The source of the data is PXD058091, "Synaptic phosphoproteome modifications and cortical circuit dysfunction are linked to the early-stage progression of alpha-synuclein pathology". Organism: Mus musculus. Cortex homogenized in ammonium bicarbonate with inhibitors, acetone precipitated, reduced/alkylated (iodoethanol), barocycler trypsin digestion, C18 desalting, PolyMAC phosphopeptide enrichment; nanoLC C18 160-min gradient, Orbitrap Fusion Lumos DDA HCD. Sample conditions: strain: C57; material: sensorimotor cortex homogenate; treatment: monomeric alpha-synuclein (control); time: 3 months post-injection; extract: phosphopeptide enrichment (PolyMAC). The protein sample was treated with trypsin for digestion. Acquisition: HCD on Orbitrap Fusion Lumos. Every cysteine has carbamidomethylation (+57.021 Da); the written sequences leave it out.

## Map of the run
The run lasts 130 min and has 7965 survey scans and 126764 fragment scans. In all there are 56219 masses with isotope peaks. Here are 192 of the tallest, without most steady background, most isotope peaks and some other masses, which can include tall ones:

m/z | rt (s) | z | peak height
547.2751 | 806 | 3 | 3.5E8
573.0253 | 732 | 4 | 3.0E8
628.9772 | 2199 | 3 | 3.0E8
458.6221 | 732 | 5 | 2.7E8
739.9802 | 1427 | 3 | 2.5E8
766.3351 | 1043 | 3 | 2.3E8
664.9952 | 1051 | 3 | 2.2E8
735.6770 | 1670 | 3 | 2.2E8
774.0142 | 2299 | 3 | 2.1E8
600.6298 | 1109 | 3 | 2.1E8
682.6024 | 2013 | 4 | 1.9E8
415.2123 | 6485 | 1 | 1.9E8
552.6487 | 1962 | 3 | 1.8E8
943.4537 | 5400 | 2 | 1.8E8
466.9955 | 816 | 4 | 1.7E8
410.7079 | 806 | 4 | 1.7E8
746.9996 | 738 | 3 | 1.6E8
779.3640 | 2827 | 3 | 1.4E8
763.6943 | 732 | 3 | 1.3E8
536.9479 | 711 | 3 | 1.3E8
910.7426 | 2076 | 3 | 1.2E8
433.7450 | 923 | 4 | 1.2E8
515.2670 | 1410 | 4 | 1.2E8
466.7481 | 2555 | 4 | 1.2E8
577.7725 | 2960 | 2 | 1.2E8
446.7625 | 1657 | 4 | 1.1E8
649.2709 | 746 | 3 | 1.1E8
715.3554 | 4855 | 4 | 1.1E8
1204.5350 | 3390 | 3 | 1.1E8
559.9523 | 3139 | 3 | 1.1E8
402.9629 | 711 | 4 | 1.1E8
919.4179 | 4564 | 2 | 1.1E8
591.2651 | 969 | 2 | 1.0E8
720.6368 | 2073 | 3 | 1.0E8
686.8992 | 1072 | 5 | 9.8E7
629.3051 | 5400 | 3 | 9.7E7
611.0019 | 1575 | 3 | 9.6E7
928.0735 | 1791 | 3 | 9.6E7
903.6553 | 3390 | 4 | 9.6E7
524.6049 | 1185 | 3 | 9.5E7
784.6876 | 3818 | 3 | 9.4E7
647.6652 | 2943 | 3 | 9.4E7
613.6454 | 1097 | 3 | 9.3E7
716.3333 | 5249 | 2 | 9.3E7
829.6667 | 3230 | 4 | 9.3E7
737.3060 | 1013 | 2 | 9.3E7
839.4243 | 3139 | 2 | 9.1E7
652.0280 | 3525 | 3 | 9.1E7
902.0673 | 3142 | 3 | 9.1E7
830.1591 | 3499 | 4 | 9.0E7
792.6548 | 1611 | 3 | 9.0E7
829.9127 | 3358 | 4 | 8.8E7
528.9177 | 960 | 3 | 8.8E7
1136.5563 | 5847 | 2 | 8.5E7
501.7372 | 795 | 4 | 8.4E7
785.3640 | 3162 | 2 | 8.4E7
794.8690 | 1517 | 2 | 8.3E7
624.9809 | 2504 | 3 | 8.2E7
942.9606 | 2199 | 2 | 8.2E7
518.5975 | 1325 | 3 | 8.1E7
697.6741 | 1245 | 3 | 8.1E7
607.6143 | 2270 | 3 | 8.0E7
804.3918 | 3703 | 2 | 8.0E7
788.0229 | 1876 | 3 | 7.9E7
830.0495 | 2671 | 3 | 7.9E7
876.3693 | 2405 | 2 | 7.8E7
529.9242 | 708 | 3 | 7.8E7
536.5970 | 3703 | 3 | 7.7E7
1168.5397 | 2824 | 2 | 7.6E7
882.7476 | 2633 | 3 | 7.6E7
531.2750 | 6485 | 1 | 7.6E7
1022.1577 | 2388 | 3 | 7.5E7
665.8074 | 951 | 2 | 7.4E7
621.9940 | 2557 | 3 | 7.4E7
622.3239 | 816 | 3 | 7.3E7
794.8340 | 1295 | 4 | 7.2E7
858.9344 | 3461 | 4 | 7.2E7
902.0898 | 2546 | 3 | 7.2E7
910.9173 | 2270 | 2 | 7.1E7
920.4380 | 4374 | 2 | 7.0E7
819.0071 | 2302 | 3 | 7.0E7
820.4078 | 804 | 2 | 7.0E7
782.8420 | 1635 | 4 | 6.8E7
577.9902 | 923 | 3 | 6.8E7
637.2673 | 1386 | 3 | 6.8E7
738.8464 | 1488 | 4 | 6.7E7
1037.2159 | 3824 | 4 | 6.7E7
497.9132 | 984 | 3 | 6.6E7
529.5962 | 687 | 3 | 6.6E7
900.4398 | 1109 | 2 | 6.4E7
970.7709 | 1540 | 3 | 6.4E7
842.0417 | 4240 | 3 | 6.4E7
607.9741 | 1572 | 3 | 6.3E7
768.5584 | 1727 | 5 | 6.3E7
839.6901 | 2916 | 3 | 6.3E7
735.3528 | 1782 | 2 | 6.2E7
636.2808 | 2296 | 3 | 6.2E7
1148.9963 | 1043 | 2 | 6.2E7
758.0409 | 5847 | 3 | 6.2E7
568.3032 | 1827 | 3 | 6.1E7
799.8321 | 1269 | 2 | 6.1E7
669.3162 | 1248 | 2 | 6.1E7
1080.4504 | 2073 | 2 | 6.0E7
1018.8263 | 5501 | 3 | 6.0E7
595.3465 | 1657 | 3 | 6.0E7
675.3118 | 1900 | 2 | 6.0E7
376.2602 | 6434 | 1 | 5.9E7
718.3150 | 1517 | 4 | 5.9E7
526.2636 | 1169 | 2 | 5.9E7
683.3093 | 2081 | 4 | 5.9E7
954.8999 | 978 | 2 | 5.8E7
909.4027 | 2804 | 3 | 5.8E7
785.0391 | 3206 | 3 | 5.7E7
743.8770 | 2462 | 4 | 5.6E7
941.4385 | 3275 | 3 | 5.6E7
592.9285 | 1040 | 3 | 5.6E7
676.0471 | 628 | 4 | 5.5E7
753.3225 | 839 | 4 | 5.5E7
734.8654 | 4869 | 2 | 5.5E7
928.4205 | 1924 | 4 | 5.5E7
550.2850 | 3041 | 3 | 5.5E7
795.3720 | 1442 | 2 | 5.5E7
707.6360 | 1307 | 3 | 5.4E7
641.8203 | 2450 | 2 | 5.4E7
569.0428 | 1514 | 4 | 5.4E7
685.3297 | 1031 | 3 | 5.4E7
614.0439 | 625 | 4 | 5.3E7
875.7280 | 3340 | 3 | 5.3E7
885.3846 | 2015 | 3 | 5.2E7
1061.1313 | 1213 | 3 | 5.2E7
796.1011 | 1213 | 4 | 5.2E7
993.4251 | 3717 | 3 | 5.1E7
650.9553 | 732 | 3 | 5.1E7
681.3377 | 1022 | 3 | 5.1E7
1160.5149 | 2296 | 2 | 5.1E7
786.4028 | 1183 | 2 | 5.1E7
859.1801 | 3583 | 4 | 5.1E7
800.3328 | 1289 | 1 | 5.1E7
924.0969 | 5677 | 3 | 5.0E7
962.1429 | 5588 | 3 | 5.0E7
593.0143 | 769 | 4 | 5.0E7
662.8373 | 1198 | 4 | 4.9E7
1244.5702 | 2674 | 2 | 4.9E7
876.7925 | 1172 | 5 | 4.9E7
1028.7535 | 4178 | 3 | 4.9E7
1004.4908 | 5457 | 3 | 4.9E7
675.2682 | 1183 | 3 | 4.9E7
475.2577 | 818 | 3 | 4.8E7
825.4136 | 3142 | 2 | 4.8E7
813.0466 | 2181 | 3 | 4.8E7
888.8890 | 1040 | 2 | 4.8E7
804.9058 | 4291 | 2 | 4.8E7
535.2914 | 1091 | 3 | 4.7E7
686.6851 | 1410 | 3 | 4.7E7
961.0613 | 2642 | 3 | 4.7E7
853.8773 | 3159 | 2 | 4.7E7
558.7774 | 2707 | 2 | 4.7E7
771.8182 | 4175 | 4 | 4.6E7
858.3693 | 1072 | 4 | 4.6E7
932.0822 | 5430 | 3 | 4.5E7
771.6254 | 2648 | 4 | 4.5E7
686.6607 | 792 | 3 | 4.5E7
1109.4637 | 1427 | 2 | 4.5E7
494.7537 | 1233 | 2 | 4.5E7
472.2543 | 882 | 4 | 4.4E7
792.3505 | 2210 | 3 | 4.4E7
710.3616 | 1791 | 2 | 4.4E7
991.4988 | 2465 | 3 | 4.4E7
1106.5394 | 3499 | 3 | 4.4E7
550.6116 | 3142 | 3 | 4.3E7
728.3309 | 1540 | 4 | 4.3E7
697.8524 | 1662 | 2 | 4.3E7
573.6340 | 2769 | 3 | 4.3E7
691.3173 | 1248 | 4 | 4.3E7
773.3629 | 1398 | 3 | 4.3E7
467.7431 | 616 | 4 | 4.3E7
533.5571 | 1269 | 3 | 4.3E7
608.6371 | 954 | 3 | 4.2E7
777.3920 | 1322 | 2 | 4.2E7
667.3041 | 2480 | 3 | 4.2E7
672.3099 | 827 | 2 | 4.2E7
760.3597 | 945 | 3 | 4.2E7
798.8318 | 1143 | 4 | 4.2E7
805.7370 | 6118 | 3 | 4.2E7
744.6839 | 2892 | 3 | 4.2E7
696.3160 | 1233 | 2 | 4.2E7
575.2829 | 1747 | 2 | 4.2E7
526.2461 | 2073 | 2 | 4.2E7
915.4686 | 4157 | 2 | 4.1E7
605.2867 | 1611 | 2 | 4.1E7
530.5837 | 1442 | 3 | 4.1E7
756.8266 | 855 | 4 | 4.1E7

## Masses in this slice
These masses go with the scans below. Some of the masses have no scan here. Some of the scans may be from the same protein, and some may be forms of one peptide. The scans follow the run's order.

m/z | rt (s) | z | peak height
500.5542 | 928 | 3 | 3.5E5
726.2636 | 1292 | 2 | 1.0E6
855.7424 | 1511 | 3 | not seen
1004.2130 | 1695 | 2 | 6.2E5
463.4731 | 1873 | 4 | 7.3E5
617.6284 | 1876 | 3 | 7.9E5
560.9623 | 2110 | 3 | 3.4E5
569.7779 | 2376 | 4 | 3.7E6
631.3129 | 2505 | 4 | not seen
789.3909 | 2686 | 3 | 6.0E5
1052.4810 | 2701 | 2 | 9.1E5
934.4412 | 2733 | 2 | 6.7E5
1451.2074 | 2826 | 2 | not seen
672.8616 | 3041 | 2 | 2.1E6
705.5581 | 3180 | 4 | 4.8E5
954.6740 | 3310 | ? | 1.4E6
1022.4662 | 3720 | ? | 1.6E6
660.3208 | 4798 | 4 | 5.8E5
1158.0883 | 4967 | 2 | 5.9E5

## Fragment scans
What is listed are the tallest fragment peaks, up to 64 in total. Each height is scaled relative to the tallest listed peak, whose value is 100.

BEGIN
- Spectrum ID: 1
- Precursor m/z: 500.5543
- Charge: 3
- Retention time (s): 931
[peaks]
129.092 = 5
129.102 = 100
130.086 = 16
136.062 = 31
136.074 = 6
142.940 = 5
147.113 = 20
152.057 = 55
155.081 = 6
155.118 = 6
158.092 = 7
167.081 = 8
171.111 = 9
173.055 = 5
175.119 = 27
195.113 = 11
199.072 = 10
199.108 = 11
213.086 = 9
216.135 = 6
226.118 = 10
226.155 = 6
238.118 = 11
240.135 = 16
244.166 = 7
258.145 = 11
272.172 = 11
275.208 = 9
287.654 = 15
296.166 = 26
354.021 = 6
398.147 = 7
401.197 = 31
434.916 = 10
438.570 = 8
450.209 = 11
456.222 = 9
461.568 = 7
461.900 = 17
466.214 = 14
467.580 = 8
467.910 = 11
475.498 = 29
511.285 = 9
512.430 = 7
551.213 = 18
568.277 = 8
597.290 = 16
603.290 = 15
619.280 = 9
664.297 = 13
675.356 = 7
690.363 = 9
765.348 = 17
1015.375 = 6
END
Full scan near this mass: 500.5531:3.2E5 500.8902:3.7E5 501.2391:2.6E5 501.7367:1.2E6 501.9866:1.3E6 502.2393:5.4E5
Annotated peaks:
147.113	y1
551.213	y4
664.297	y5
765.348	y6
216.135	b2
129.102	y1-H2O
130.086	y1-NH3
258.145	y2-H2O
199.108	b2-NH3
466.214	b9-H2O++
Top candidate: KSAPSS(+79.97)PTLDCEK [0.80]; else KSAPS(+79.97)SPTLDCEK [0.05]
Protein: Nuclear distribution protein nudE-like 1 (Ndel1, Q9ERR1)

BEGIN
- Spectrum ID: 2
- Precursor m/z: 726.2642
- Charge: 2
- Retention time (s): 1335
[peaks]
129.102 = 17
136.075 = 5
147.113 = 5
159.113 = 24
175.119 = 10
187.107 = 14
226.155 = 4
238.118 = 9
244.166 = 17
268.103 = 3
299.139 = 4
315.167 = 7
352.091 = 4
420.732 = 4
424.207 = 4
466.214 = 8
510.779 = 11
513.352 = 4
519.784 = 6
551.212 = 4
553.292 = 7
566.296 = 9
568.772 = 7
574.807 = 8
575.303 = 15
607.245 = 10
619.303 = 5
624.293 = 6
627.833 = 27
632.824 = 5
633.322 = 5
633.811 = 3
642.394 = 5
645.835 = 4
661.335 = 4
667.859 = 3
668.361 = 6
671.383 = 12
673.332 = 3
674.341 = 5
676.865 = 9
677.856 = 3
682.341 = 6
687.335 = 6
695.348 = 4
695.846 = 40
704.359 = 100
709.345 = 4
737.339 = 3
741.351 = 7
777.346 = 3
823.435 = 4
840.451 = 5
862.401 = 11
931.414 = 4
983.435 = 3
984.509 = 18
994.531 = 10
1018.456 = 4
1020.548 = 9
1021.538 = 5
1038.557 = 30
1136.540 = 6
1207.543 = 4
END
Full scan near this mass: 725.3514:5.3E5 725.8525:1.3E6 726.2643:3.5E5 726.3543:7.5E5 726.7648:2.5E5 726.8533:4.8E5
Annotated peaks:
147.113	y1
551.212	y4
862.401	y7
607.245	y10++
129.102	y1-H2O
931.414	y8-H3PO4
466.214	y8-H3PO4++
1018.456	y9-H3PO4
238.118	b3-H3PO4
Top candidate: S(+79.97)APSS(+79.97)PTLDCEK [0.85]; else none of these [0.15]
Protein: Nuclear distribution protein nudE-like 1 (Ndel1, Q9ERR1)

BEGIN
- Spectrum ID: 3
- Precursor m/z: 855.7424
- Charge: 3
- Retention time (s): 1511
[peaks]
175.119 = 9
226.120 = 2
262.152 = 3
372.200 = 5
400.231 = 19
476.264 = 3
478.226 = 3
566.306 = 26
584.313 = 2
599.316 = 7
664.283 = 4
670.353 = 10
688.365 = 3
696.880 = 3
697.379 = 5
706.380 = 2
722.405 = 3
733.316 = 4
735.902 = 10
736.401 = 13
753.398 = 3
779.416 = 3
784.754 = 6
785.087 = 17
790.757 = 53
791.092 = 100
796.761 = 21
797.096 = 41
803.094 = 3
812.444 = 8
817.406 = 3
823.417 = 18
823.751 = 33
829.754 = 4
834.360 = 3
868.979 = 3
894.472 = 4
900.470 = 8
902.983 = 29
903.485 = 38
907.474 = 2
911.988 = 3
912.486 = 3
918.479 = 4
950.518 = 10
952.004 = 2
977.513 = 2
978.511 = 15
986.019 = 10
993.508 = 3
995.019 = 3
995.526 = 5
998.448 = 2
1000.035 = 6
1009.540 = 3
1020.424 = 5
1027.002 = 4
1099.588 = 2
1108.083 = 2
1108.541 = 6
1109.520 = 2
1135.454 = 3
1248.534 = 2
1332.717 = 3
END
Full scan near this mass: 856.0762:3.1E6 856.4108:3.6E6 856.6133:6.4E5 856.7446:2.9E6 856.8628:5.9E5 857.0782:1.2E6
Annotated peaks:
175.119	y1
907.474	y7
978.511	y8
688.365	y11++
1108.541	y9-NH3
Top candidate: DVEKGFMSS(+79.97)KHIFALFNTEQR via the M+1 peak [0.20]; else DVEKGFMS(+79.97)SKHIFALFNTEQR via the M+1 peak [0.20]; else none of these [0.60]
Protein: Dynamin-1 (Dnm1, P39053), if the peptide is right

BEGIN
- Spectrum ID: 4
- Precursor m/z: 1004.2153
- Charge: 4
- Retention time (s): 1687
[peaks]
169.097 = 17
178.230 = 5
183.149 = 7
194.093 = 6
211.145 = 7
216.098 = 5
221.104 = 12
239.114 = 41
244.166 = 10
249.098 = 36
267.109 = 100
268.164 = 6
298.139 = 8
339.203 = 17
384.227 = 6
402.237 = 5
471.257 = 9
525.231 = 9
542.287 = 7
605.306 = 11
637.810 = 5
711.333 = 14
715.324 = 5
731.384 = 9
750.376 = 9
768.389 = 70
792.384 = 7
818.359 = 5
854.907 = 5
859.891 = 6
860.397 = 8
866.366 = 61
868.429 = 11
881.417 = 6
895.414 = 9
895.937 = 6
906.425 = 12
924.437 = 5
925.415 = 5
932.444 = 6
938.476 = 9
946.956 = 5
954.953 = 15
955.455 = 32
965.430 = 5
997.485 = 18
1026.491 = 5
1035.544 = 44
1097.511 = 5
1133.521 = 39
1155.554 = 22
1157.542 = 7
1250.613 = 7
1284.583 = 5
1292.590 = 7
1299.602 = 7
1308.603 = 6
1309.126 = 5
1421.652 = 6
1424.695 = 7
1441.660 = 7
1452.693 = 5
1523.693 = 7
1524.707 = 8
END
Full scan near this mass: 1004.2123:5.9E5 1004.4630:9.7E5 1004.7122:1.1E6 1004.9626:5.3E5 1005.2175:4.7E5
Annotated peaks:
244.166	y2
866.366	y8
965.430	y9
1133.521	y11
267.109	b2
605.306	b5
997.485	b9
1421.652	b13
711.333	b13++
859.891	b16++
895.414	b17++
860.397	b25+++
384.227	y4-H3PO4
471.257	y5-H3PO4
542.287	y6-H3PO4
768.389	y8-H3PO4
1035.544	y11-H3PO4
1424.695	y16-H3PO4
249.098	b2-H2O
637.810	b12-H2O++
239.114	a2
169.097	int PA
183.149	int PL-CO
211.145	int PL
216.098	int GSA
268.164	int PAV
298.139	int AEP
339.203	int PLQ
Top candidate: HEPLQPSAHHSAEPAEAGKAETSESSGSAPAVPEASAS(+79.97)PK [0.65]; else HEPLQPSAHHSAEPAEAGKAETSESSGSAPAVPEAS(+79.97)ASPK [0.25]
Protein: Methyl-CpG-binding protein 2 (Mecp2, Q9Z2D6)

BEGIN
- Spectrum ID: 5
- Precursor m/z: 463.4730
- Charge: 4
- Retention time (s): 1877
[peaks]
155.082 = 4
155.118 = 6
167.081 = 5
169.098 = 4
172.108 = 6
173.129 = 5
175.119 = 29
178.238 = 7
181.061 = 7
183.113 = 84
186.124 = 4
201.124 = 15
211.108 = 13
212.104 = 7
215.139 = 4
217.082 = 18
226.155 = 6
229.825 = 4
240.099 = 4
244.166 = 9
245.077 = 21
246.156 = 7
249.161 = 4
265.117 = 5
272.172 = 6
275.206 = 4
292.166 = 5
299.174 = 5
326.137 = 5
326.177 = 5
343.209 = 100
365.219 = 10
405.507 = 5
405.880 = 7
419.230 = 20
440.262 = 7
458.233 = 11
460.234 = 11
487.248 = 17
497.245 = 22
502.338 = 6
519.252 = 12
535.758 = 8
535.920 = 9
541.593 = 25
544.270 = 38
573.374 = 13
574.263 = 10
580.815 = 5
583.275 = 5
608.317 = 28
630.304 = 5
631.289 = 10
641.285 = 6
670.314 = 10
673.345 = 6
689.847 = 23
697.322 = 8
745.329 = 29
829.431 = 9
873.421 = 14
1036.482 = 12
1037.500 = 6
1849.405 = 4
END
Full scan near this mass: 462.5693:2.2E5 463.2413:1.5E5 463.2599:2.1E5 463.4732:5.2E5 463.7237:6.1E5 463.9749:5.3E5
Annotated peaks:
175.119	y1
246.156	y2
343.209	y3
172.108	y3++
458.233	y4
670.314	y6
487.248	y8++
544.270	y9++
608.317	y10++
405.880	y10+++
689.847	y11++
460.234	y11+++
541.593	y13+++
697.322	b11++
535.920	b13+++
326.177	y3-NH3
535.758	y9-NH3++
211.108	b2-H2O
326.137	b3-H2O
631.289	b10-NH3++
201.124	a2
169.098	int PA
217.082	int DE-CO
245.077	int DE
292.166	int YK
Top candidate: EVDEYKNFRPDDPAR [0.99]
Protein: Dynamin-1 (Dnm1, P39053)

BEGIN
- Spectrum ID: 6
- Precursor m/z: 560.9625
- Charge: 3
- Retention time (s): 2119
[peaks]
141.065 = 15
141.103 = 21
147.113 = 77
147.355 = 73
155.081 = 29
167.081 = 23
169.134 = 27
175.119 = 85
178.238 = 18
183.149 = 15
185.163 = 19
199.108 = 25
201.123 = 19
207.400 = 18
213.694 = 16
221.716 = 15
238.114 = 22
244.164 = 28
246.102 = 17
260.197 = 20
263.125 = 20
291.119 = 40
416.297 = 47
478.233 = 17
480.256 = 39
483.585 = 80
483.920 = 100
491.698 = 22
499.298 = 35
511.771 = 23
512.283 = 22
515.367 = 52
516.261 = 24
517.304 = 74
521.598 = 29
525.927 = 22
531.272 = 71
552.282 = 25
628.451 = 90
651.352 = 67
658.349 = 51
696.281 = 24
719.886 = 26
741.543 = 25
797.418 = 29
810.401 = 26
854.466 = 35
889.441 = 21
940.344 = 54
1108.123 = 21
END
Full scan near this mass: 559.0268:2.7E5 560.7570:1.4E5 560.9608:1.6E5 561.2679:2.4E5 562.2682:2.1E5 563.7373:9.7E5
Annotated peaks:
147.113	y1
416.297	y3
515.367	y4
628.451	y5
741.543	y6
696.281	b6
940.344	b8
478.233	b9-H3PO4++
Top candidate: KT(+79.97)SGNQDEILVIRK [0.55]; else KTS(+79.97)GNQDEILVIRK [0.35]
Protein: Dynamin-1 (Dnm1, P39053)

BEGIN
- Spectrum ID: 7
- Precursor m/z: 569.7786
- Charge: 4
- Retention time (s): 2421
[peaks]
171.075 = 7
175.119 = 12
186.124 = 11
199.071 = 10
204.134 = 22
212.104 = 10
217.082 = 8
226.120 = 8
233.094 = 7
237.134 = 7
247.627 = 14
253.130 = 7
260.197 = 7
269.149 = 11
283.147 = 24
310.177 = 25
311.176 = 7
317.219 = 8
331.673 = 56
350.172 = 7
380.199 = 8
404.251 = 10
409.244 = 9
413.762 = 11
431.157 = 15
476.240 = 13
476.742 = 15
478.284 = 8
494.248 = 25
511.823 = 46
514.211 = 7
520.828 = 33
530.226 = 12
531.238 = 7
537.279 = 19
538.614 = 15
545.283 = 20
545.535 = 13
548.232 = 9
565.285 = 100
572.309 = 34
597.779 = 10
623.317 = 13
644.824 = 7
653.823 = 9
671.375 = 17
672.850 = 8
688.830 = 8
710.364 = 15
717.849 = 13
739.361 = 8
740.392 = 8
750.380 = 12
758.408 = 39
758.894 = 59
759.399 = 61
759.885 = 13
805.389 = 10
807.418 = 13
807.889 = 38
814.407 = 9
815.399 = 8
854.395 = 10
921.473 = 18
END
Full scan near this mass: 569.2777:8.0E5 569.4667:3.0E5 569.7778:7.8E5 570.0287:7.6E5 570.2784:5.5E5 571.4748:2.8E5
Annotated peaks:
204.134	y2
317.219	y3
404.251	y4
807.889	y14++
494.248	b4
247.627	b4++
565.285	b5
283.147	b5++
331.673	b6++
759.399	b7
380.199	b7++
186.124	y2-H2O
653.823	y12-H3PO4++
710.364	y13-H3PO4++
758.894	y14-H3PO4++
807.418	y15-H3PO4++
476.240	b4-H2O
814.407	b15-H3PO4++
545.283	precursor-H3PO4++++
545.535	precursor-H3PO4++++ isotope
Top candidate: HRAEAPPLQREDS(+79.97)GTFSLGK [0.50]; else HRAEAPPLQREDSGT(+79.97)FSLGK [0.40]; else none of these [0.10]
Protein: Interferon-inducible double-stranded RNA-dependent protein kinase activator A (Prkra, Q9WTX2)

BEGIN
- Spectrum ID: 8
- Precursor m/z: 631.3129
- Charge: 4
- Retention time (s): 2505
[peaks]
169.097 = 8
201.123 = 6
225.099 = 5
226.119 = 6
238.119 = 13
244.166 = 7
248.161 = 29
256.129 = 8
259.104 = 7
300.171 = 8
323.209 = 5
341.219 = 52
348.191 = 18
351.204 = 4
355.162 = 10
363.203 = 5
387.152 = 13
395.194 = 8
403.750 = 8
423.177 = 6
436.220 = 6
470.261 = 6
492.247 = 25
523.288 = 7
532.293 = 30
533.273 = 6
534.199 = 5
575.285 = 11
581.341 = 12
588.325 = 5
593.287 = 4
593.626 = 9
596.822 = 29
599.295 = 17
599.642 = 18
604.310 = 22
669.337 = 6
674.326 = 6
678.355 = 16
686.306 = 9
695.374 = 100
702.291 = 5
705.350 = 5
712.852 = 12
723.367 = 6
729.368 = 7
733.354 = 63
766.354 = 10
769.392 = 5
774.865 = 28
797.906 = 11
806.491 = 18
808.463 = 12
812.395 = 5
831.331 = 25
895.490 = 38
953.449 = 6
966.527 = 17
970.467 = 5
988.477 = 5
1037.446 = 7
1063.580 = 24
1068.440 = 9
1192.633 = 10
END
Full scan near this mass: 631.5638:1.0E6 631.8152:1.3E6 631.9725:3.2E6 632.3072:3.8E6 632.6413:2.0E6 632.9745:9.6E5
Annotated peaks:
244.166	y2
341.219	y3
470.261	y4
695.374	y6
348.191	y6++
808.463	y7
895.490	y8
966.527	y9
1063.580	y10
532.293	y10++
1192.633	y11
323.209	y3-H2O
523.288	y10-H2O++
169.097	int PA
201.123	int SL
226.119	int PQ
238.119	int PAS-H2O
256.129	int PAS
355.162	int PQE
363.203	int PPPA
395.194	int PPAE
492.247	int PPPAE
Top candidate: ELEEKSAT(+79.97)PPPAEPASLPQEPPK [0.75]; else ELEEKS(+79.97)ATPPPAEPASLPQEPPK [0.15]
Protein: Ras GTPase-activating protein-binding protein 2 (G3bp2, Q3U931)

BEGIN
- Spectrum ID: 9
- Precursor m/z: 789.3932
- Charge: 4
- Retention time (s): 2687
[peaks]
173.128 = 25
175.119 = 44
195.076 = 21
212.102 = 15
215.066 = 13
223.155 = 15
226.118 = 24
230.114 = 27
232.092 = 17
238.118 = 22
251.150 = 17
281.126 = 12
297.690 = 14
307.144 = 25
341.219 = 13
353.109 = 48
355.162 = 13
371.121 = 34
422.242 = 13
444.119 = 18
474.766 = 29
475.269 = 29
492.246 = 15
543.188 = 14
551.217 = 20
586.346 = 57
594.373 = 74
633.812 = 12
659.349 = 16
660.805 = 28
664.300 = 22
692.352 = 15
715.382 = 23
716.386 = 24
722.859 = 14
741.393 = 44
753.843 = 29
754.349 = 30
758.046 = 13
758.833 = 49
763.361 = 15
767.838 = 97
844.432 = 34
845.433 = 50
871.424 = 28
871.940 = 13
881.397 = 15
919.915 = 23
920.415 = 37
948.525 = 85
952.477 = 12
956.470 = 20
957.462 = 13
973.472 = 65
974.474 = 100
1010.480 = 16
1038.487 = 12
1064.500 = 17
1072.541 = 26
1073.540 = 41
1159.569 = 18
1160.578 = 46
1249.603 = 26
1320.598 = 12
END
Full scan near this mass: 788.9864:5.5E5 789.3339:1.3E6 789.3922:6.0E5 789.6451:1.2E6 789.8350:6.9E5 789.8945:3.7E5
Annotated peaks:
175.119	y1
594.373	y5
297.690	y5++
948.525	y8
474.766	y8++
251.150	b2
919.915	b16++
1249.603	b11-H3PO4
223.155	a2
475.269	y8++ isotope
920.415	b16++ isotope
Top candidate: HLEELEEKSAT(+79.97)PPPAEPASLPQEPPKPR [0.35]; else HLEELEEKS(+79.97)ATPPPAEPASLPQEPPKPR [0.20]; else none of these [0.45]
Protein: Ras GTPase-activating protein-binding protein 2 (G3bp2, Q3U931), if the peptide is right

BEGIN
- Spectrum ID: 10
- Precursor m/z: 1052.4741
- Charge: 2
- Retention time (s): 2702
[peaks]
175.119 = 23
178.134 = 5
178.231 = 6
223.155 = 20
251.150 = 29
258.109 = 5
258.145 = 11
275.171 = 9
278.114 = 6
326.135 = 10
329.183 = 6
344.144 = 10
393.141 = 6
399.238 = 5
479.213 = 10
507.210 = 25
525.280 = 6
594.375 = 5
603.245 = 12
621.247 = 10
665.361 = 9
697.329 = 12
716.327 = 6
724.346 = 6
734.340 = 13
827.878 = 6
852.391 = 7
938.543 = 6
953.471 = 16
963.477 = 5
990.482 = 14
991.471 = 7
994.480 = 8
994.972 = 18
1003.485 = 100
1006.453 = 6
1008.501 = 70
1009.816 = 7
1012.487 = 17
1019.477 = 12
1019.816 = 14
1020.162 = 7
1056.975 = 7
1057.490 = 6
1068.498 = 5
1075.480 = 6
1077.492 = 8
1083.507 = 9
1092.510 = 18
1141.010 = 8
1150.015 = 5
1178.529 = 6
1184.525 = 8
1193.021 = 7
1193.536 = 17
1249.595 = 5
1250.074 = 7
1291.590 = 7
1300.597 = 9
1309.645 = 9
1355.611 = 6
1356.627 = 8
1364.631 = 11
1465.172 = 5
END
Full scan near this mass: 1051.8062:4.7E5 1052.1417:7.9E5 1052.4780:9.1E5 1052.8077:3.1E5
Annotated peaks:
175.119	y1
953.471	y9
1068.498	y10
1309.645	y12
399.238	b3
525.280	b5-H3PO4
697.329	b7-H3PO4
852.391	b16-H3PO4++
1003.485	precursor-H3PO4++
258.145	int LSG
Top candidate: RIEGS(+79.97)GDQIDTYELSGGAR [0.90]
Protein: Dynamin-1 (Dnm1, P39053)

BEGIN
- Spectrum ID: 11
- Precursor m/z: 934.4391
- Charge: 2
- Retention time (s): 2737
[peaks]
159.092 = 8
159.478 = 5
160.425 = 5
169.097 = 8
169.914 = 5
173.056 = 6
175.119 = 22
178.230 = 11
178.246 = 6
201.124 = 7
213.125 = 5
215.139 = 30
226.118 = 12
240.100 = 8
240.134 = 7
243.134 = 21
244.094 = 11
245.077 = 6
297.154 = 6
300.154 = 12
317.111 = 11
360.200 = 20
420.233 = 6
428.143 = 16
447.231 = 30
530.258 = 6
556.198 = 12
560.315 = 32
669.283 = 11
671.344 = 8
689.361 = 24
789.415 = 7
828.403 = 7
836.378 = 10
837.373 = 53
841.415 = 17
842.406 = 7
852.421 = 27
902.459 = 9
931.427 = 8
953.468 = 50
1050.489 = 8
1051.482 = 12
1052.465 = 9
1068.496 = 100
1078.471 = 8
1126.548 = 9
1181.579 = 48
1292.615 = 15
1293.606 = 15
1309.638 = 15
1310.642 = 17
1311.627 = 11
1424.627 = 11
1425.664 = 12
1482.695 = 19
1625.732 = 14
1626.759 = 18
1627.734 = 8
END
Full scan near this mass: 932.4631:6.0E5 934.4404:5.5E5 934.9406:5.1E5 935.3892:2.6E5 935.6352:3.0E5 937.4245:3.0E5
Relative to scan 10, this peptide measures about 236.07 Da lighter. The peaks in common include scan 10's y1, y9, y10 and y12.
Annotated peaks:
175.119	y1
360.200	y4
447.231	y5
560.315	y6
689.361	y7
852.421	y8
953.468	y9
1068.496	y10
1181.579	y11
1309.638	y12
1625.732	y16
243.134	b2
300.154	b3
671.344	y7-H2O
1050.489	y10-H2O
1292.615	y12-NH3
669.283	b7-H2O
215.139	a2
173.056	int GD
201.124	int LS
244.094	int DQ
317.111	int GSGD
1310.642	y12 isotope
Top candidate: IEGSGDQIDTYELSGGAR [0.99]
Protein: Dynamin-1 (Dnm1, P39053)

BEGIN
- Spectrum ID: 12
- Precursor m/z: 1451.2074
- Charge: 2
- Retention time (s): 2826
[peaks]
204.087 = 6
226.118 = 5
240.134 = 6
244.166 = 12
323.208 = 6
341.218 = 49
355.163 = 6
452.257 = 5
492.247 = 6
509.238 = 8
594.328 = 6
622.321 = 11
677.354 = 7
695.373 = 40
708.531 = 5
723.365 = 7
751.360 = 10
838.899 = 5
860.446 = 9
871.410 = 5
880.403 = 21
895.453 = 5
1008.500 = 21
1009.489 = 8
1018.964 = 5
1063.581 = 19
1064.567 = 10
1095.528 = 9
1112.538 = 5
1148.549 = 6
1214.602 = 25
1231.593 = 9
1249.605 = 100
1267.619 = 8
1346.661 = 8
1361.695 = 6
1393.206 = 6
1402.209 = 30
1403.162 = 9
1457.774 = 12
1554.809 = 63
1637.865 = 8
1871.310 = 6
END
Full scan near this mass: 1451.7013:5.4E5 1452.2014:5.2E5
Annotated peaks:
244.166	y2
341.218	y3
695.373	y6
1063.581	y10
1457.774	y14
1554.809	y15
509.238	b4
622.321	b5
751.360	b6
880.403	b7
1008.500	b8
1095.528	b9
323.208	y3-H2O
452.257	y4-H2O
677.354	y6-H2O
1637.865	y16-H3PO4
1148.549	b10-H2O
1249.605	b11-H3PO4
1346.661	b12-H3PO4
594.328	a5
723.365	a6
1402.209	precursor-H3PO4++
226.118	int PQ
355.163	int PQE
492.247	int PPPAE
Top candidate: HLEELEEKSAT(+79.97)PPPAEPASLPQEPPK [0.95]
Protein: Ras GTPase-activating protein-binding protein 2 (G3bp2, Q3U931)

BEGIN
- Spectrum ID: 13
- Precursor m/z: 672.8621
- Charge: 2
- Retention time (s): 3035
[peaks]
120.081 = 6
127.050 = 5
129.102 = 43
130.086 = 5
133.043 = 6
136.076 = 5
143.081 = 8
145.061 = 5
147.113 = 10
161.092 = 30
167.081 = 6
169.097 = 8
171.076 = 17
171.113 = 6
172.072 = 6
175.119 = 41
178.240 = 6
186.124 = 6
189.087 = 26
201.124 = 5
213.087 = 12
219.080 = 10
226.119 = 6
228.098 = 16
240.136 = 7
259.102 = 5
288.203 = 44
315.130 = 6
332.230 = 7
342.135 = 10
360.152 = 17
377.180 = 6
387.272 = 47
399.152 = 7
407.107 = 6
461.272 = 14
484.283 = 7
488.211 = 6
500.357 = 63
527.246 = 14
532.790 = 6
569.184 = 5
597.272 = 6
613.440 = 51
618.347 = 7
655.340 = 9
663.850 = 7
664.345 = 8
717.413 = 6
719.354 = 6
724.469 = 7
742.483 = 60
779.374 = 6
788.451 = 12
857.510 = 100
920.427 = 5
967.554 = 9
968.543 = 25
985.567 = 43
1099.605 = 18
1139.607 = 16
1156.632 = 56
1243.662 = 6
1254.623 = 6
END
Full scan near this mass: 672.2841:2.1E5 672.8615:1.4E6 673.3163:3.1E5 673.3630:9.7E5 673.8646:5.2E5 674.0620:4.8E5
Annotated peaks:
175.119	y1
288.203	y2
387.272	y3
500.357	y4
613.440	y5
742.483	y6
857.510	y7
985.567	y8
1099.605	y9
1156.632	y10
1243.662	y11
189.087	b2
360.152	b4
488.211	b5
724.469	y6-H2O
967.554	y8-H2O
968.543	y8-NH3
484.283	y8-H2O++
1139.607	y10-NH3
171.076	b2-H2O
228.098	b3-H2O
161.092	a2
663.850	precursor-H2O++
664.345	precursor-NH3++
127.050	int SG-H2O
145.061	int SG
172.072	int GN
259.102	int SGN
Top candidate: TSGNQDEILVIR [0.99]
Protein: Dynamin-1 (Dnm1, P39053)

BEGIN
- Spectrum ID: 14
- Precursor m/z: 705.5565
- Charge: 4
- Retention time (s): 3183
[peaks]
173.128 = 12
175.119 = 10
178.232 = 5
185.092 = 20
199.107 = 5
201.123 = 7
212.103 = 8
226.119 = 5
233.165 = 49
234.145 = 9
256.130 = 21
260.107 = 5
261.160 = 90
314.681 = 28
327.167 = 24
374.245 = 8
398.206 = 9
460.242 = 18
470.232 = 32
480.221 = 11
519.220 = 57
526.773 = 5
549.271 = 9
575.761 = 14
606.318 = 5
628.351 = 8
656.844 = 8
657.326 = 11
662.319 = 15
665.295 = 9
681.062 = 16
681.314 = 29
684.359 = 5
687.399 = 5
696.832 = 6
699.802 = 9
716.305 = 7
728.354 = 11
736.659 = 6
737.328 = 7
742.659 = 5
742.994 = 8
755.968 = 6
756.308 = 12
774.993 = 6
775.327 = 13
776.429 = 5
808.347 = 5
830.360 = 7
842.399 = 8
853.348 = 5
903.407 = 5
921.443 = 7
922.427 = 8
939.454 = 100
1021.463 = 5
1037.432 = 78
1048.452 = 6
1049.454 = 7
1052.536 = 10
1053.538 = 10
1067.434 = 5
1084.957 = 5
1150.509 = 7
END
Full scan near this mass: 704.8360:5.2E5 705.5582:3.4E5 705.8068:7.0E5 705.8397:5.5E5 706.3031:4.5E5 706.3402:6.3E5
Annotated peaks:
175.119	y1
628.351	y5
314.681	y5++
549.271	y10++
662.319	y12++
696.832	y13-H3PO4++
681.062	precursor-H3PO4++++
681.314	precursor-H3PO4++++ isotope
Top candidate: AAAAAVGPGLGS(+79.97)GPGDS(+79.97)PEGPEADAPERR [0.60]; else none of these [0.40]
Protein: Vacuolar protein sorting-associated protein 51 homolog (Vps51, Q3UVL4), if the peptide is right

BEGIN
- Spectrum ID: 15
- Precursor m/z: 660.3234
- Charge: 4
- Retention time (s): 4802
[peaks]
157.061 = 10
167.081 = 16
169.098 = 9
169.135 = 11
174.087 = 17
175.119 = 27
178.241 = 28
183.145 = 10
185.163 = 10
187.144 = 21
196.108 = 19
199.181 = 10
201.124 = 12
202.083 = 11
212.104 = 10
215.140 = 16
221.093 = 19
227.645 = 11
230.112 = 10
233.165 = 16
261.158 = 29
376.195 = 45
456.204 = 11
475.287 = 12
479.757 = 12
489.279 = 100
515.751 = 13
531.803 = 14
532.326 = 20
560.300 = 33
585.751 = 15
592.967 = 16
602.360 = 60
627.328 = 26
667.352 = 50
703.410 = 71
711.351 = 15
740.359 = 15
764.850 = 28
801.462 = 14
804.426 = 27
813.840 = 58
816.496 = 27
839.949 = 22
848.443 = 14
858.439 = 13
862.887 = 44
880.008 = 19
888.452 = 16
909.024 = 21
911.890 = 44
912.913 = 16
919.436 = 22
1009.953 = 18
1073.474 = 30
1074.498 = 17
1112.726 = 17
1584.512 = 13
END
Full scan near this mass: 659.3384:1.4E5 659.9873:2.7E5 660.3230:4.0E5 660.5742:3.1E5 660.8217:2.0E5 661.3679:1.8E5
Annotated peaks:
175.119	y1
376.195	y3
489.279	y4
602.360	y5
703.410	y6
816.496	y7
592.967	y15+++
169.098	b2
813.840	b14++
911.890	b16++
667.352	b7-H3PO4
1073.474	b10-H3PO4
764.850	b14-H3PO4++
919.436	b17-H3PO4++
1009.953	b18-H2O++
174.087	int SN-CO
187.144	int LT-CO
201.124	int LS
202.083	int SN
215.140	int LT
Top candidate: APTTRGT(+79.97)PQT(+79.97)PKDDPVLTLLSNR [0.65]; else APT(+79.97)TRGTPQT(+79.97)PKDDPVLTLLSNR [0.15]; else APTT(+79.97)RGTPQT(+79.97)PKDDPVLTLLSNR [0.15]
Protein: Metal transporter CNNM1 (Cnnm1, Q0GA42)

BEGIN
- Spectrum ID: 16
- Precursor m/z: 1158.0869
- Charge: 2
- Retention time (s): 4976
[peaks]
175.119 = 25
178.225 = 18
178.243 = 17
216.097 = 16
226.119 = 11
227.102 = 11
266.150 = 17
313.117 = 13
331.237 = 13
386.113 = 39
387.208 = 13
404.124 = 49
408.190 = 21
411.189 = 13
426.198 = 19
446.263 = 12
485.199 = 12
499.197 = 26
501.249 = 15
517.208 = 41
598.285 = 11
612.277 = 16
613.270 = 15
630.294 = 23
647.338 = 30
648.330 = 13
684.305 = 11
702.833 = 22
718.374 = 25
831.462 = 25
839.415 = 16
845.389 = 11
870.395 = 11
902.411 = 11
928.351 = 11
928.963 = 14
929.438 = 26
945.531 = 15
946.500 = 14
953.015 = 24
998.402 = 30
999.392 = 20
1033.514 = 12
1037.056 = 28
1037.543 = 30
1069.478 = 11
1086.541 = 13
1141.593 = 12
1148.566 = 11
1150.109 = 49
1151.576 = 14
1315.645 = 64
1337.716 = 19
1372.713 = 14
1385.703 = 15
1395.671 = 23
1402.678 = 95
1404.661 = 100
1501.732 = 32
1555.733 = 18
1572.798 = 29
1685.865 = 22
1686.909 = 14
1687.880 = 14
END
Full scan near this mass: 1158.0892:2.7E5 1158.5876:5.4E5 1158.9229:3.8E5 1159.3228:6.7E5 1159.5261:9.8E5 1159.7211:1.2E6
Annotated peaks:
331.237	y3
446.263	y4
647.338	y6
718.374	y7
831.462	y8
946.500	y9
1033.514	y10
1315.645	y13
1402.678	y14
1501.732	y15
1572.798	y16
1685.865	y17
404.124	b3
517.208	b4
630.294	b5
1555.733	y16-NH3
386.113	b3-H2O
499.197	b4-H2O
612.277	b5-H2O
613.270	b5-NH3
1151.576	b11-NH3
216.097	a2
387.208	int CLI
485.199	int PANSD
501.249	int NCLI
598.285	int PANSDL
Top candidate: ENCLILAVSPANSDLANSDALK [0.99]
Protein: Dynamin-1 (Dnm1, P39053)

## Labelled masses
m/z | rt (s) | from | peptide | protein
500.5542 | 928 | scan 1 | KSAPSS(+79.97)PTLDCEK (site uncertain) | Ndel1
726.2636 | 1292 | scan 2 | S(+79.97)APSS(+79.97)PTLDCEK | Ndel1
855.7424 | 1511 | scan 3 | DVEKGFMSS(+79.97)KHIFALFNTEQR via the M+1 peak (only a guess) | Dnm1, if the peptide is right
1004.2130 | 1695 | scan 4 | HEPLQPSAHHSAEPAEAGKAETSESSGSAPAVPEASAS(+79.97)PK (site uncertain) | Mecp2
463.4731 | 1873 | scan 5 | EVDEYKNFRPDDPAR | Dnm1
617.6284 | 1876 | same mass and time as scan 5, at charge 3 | EVDEYKNFRPDDPAR | Dnm1
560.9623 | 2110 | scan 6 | KT(+79.97)SGNQDEILVIRK (site uncertain) | Dnm1
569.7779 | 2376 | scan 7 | HRAEAPPLQREDS(+79.97)GTFSLGK (site uncertain) | Prkra
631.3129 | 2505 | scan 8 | ELEEKSAT(+79.97)PPPAEPASLPQEPPK (site uncertain) | G3bp2
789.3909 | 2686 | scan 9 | HLEELEEKSAT(+79.97)PPPAEPASLPQEPPKPR (only a guess) | G3bp2, if the peptide is right
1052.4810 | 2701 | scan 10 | RIEGS(+79.97)GDQIDTYELSGGAR | Dnm1
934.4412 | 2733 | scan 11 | IEGSGDQIDTYELSGGAR | Dnm1
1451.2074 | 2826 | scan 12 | HLEELEEKSAT(+79.97)PPPAEPASLPQEPPK | G3bp2
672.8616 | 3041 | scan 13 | TSGNQDEILVIR | Dnm1
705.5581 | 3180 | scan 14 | AAAAAVGPGLGS(+79.97)GPGDS(+79.97)PEGPEADAPERR (uncertain) | Vps51, if the peptide is right
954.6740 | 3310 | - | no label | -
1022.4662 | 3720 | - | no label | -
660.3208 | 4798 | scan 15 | APTTRGT(+79.97)PQT(+79.97)PKDDPVLTLLSNR (site uncertain) | Cnnm1
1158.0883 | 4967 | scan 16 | ENCLILAVSPANSDLANSDALK | Dnm1

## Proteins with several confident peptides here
- Scans 1 and 2: 2 peptides of Nuclear distribution protein nudE-like 1 (Ndel1, Q9ERR1). These scans cover residues 193-205 of its 345 residues.
- Scans 5, 6, 10, 11, 13 and 16: 6 peptides of Dynamin-1 (Dnm1, P39053). These scans cover residues 167-188, 310-324, 343-361 and 510-523 of its 867 residues. Scan 3 may belong here too.
- Scans 8 and 12: 2 peptides of Ras GTPase-activating protein-binding protein 2 (G3bp2, Q3U931). These scans cover residues 217-242 of its 448 residues. Scan 9 may belong here too.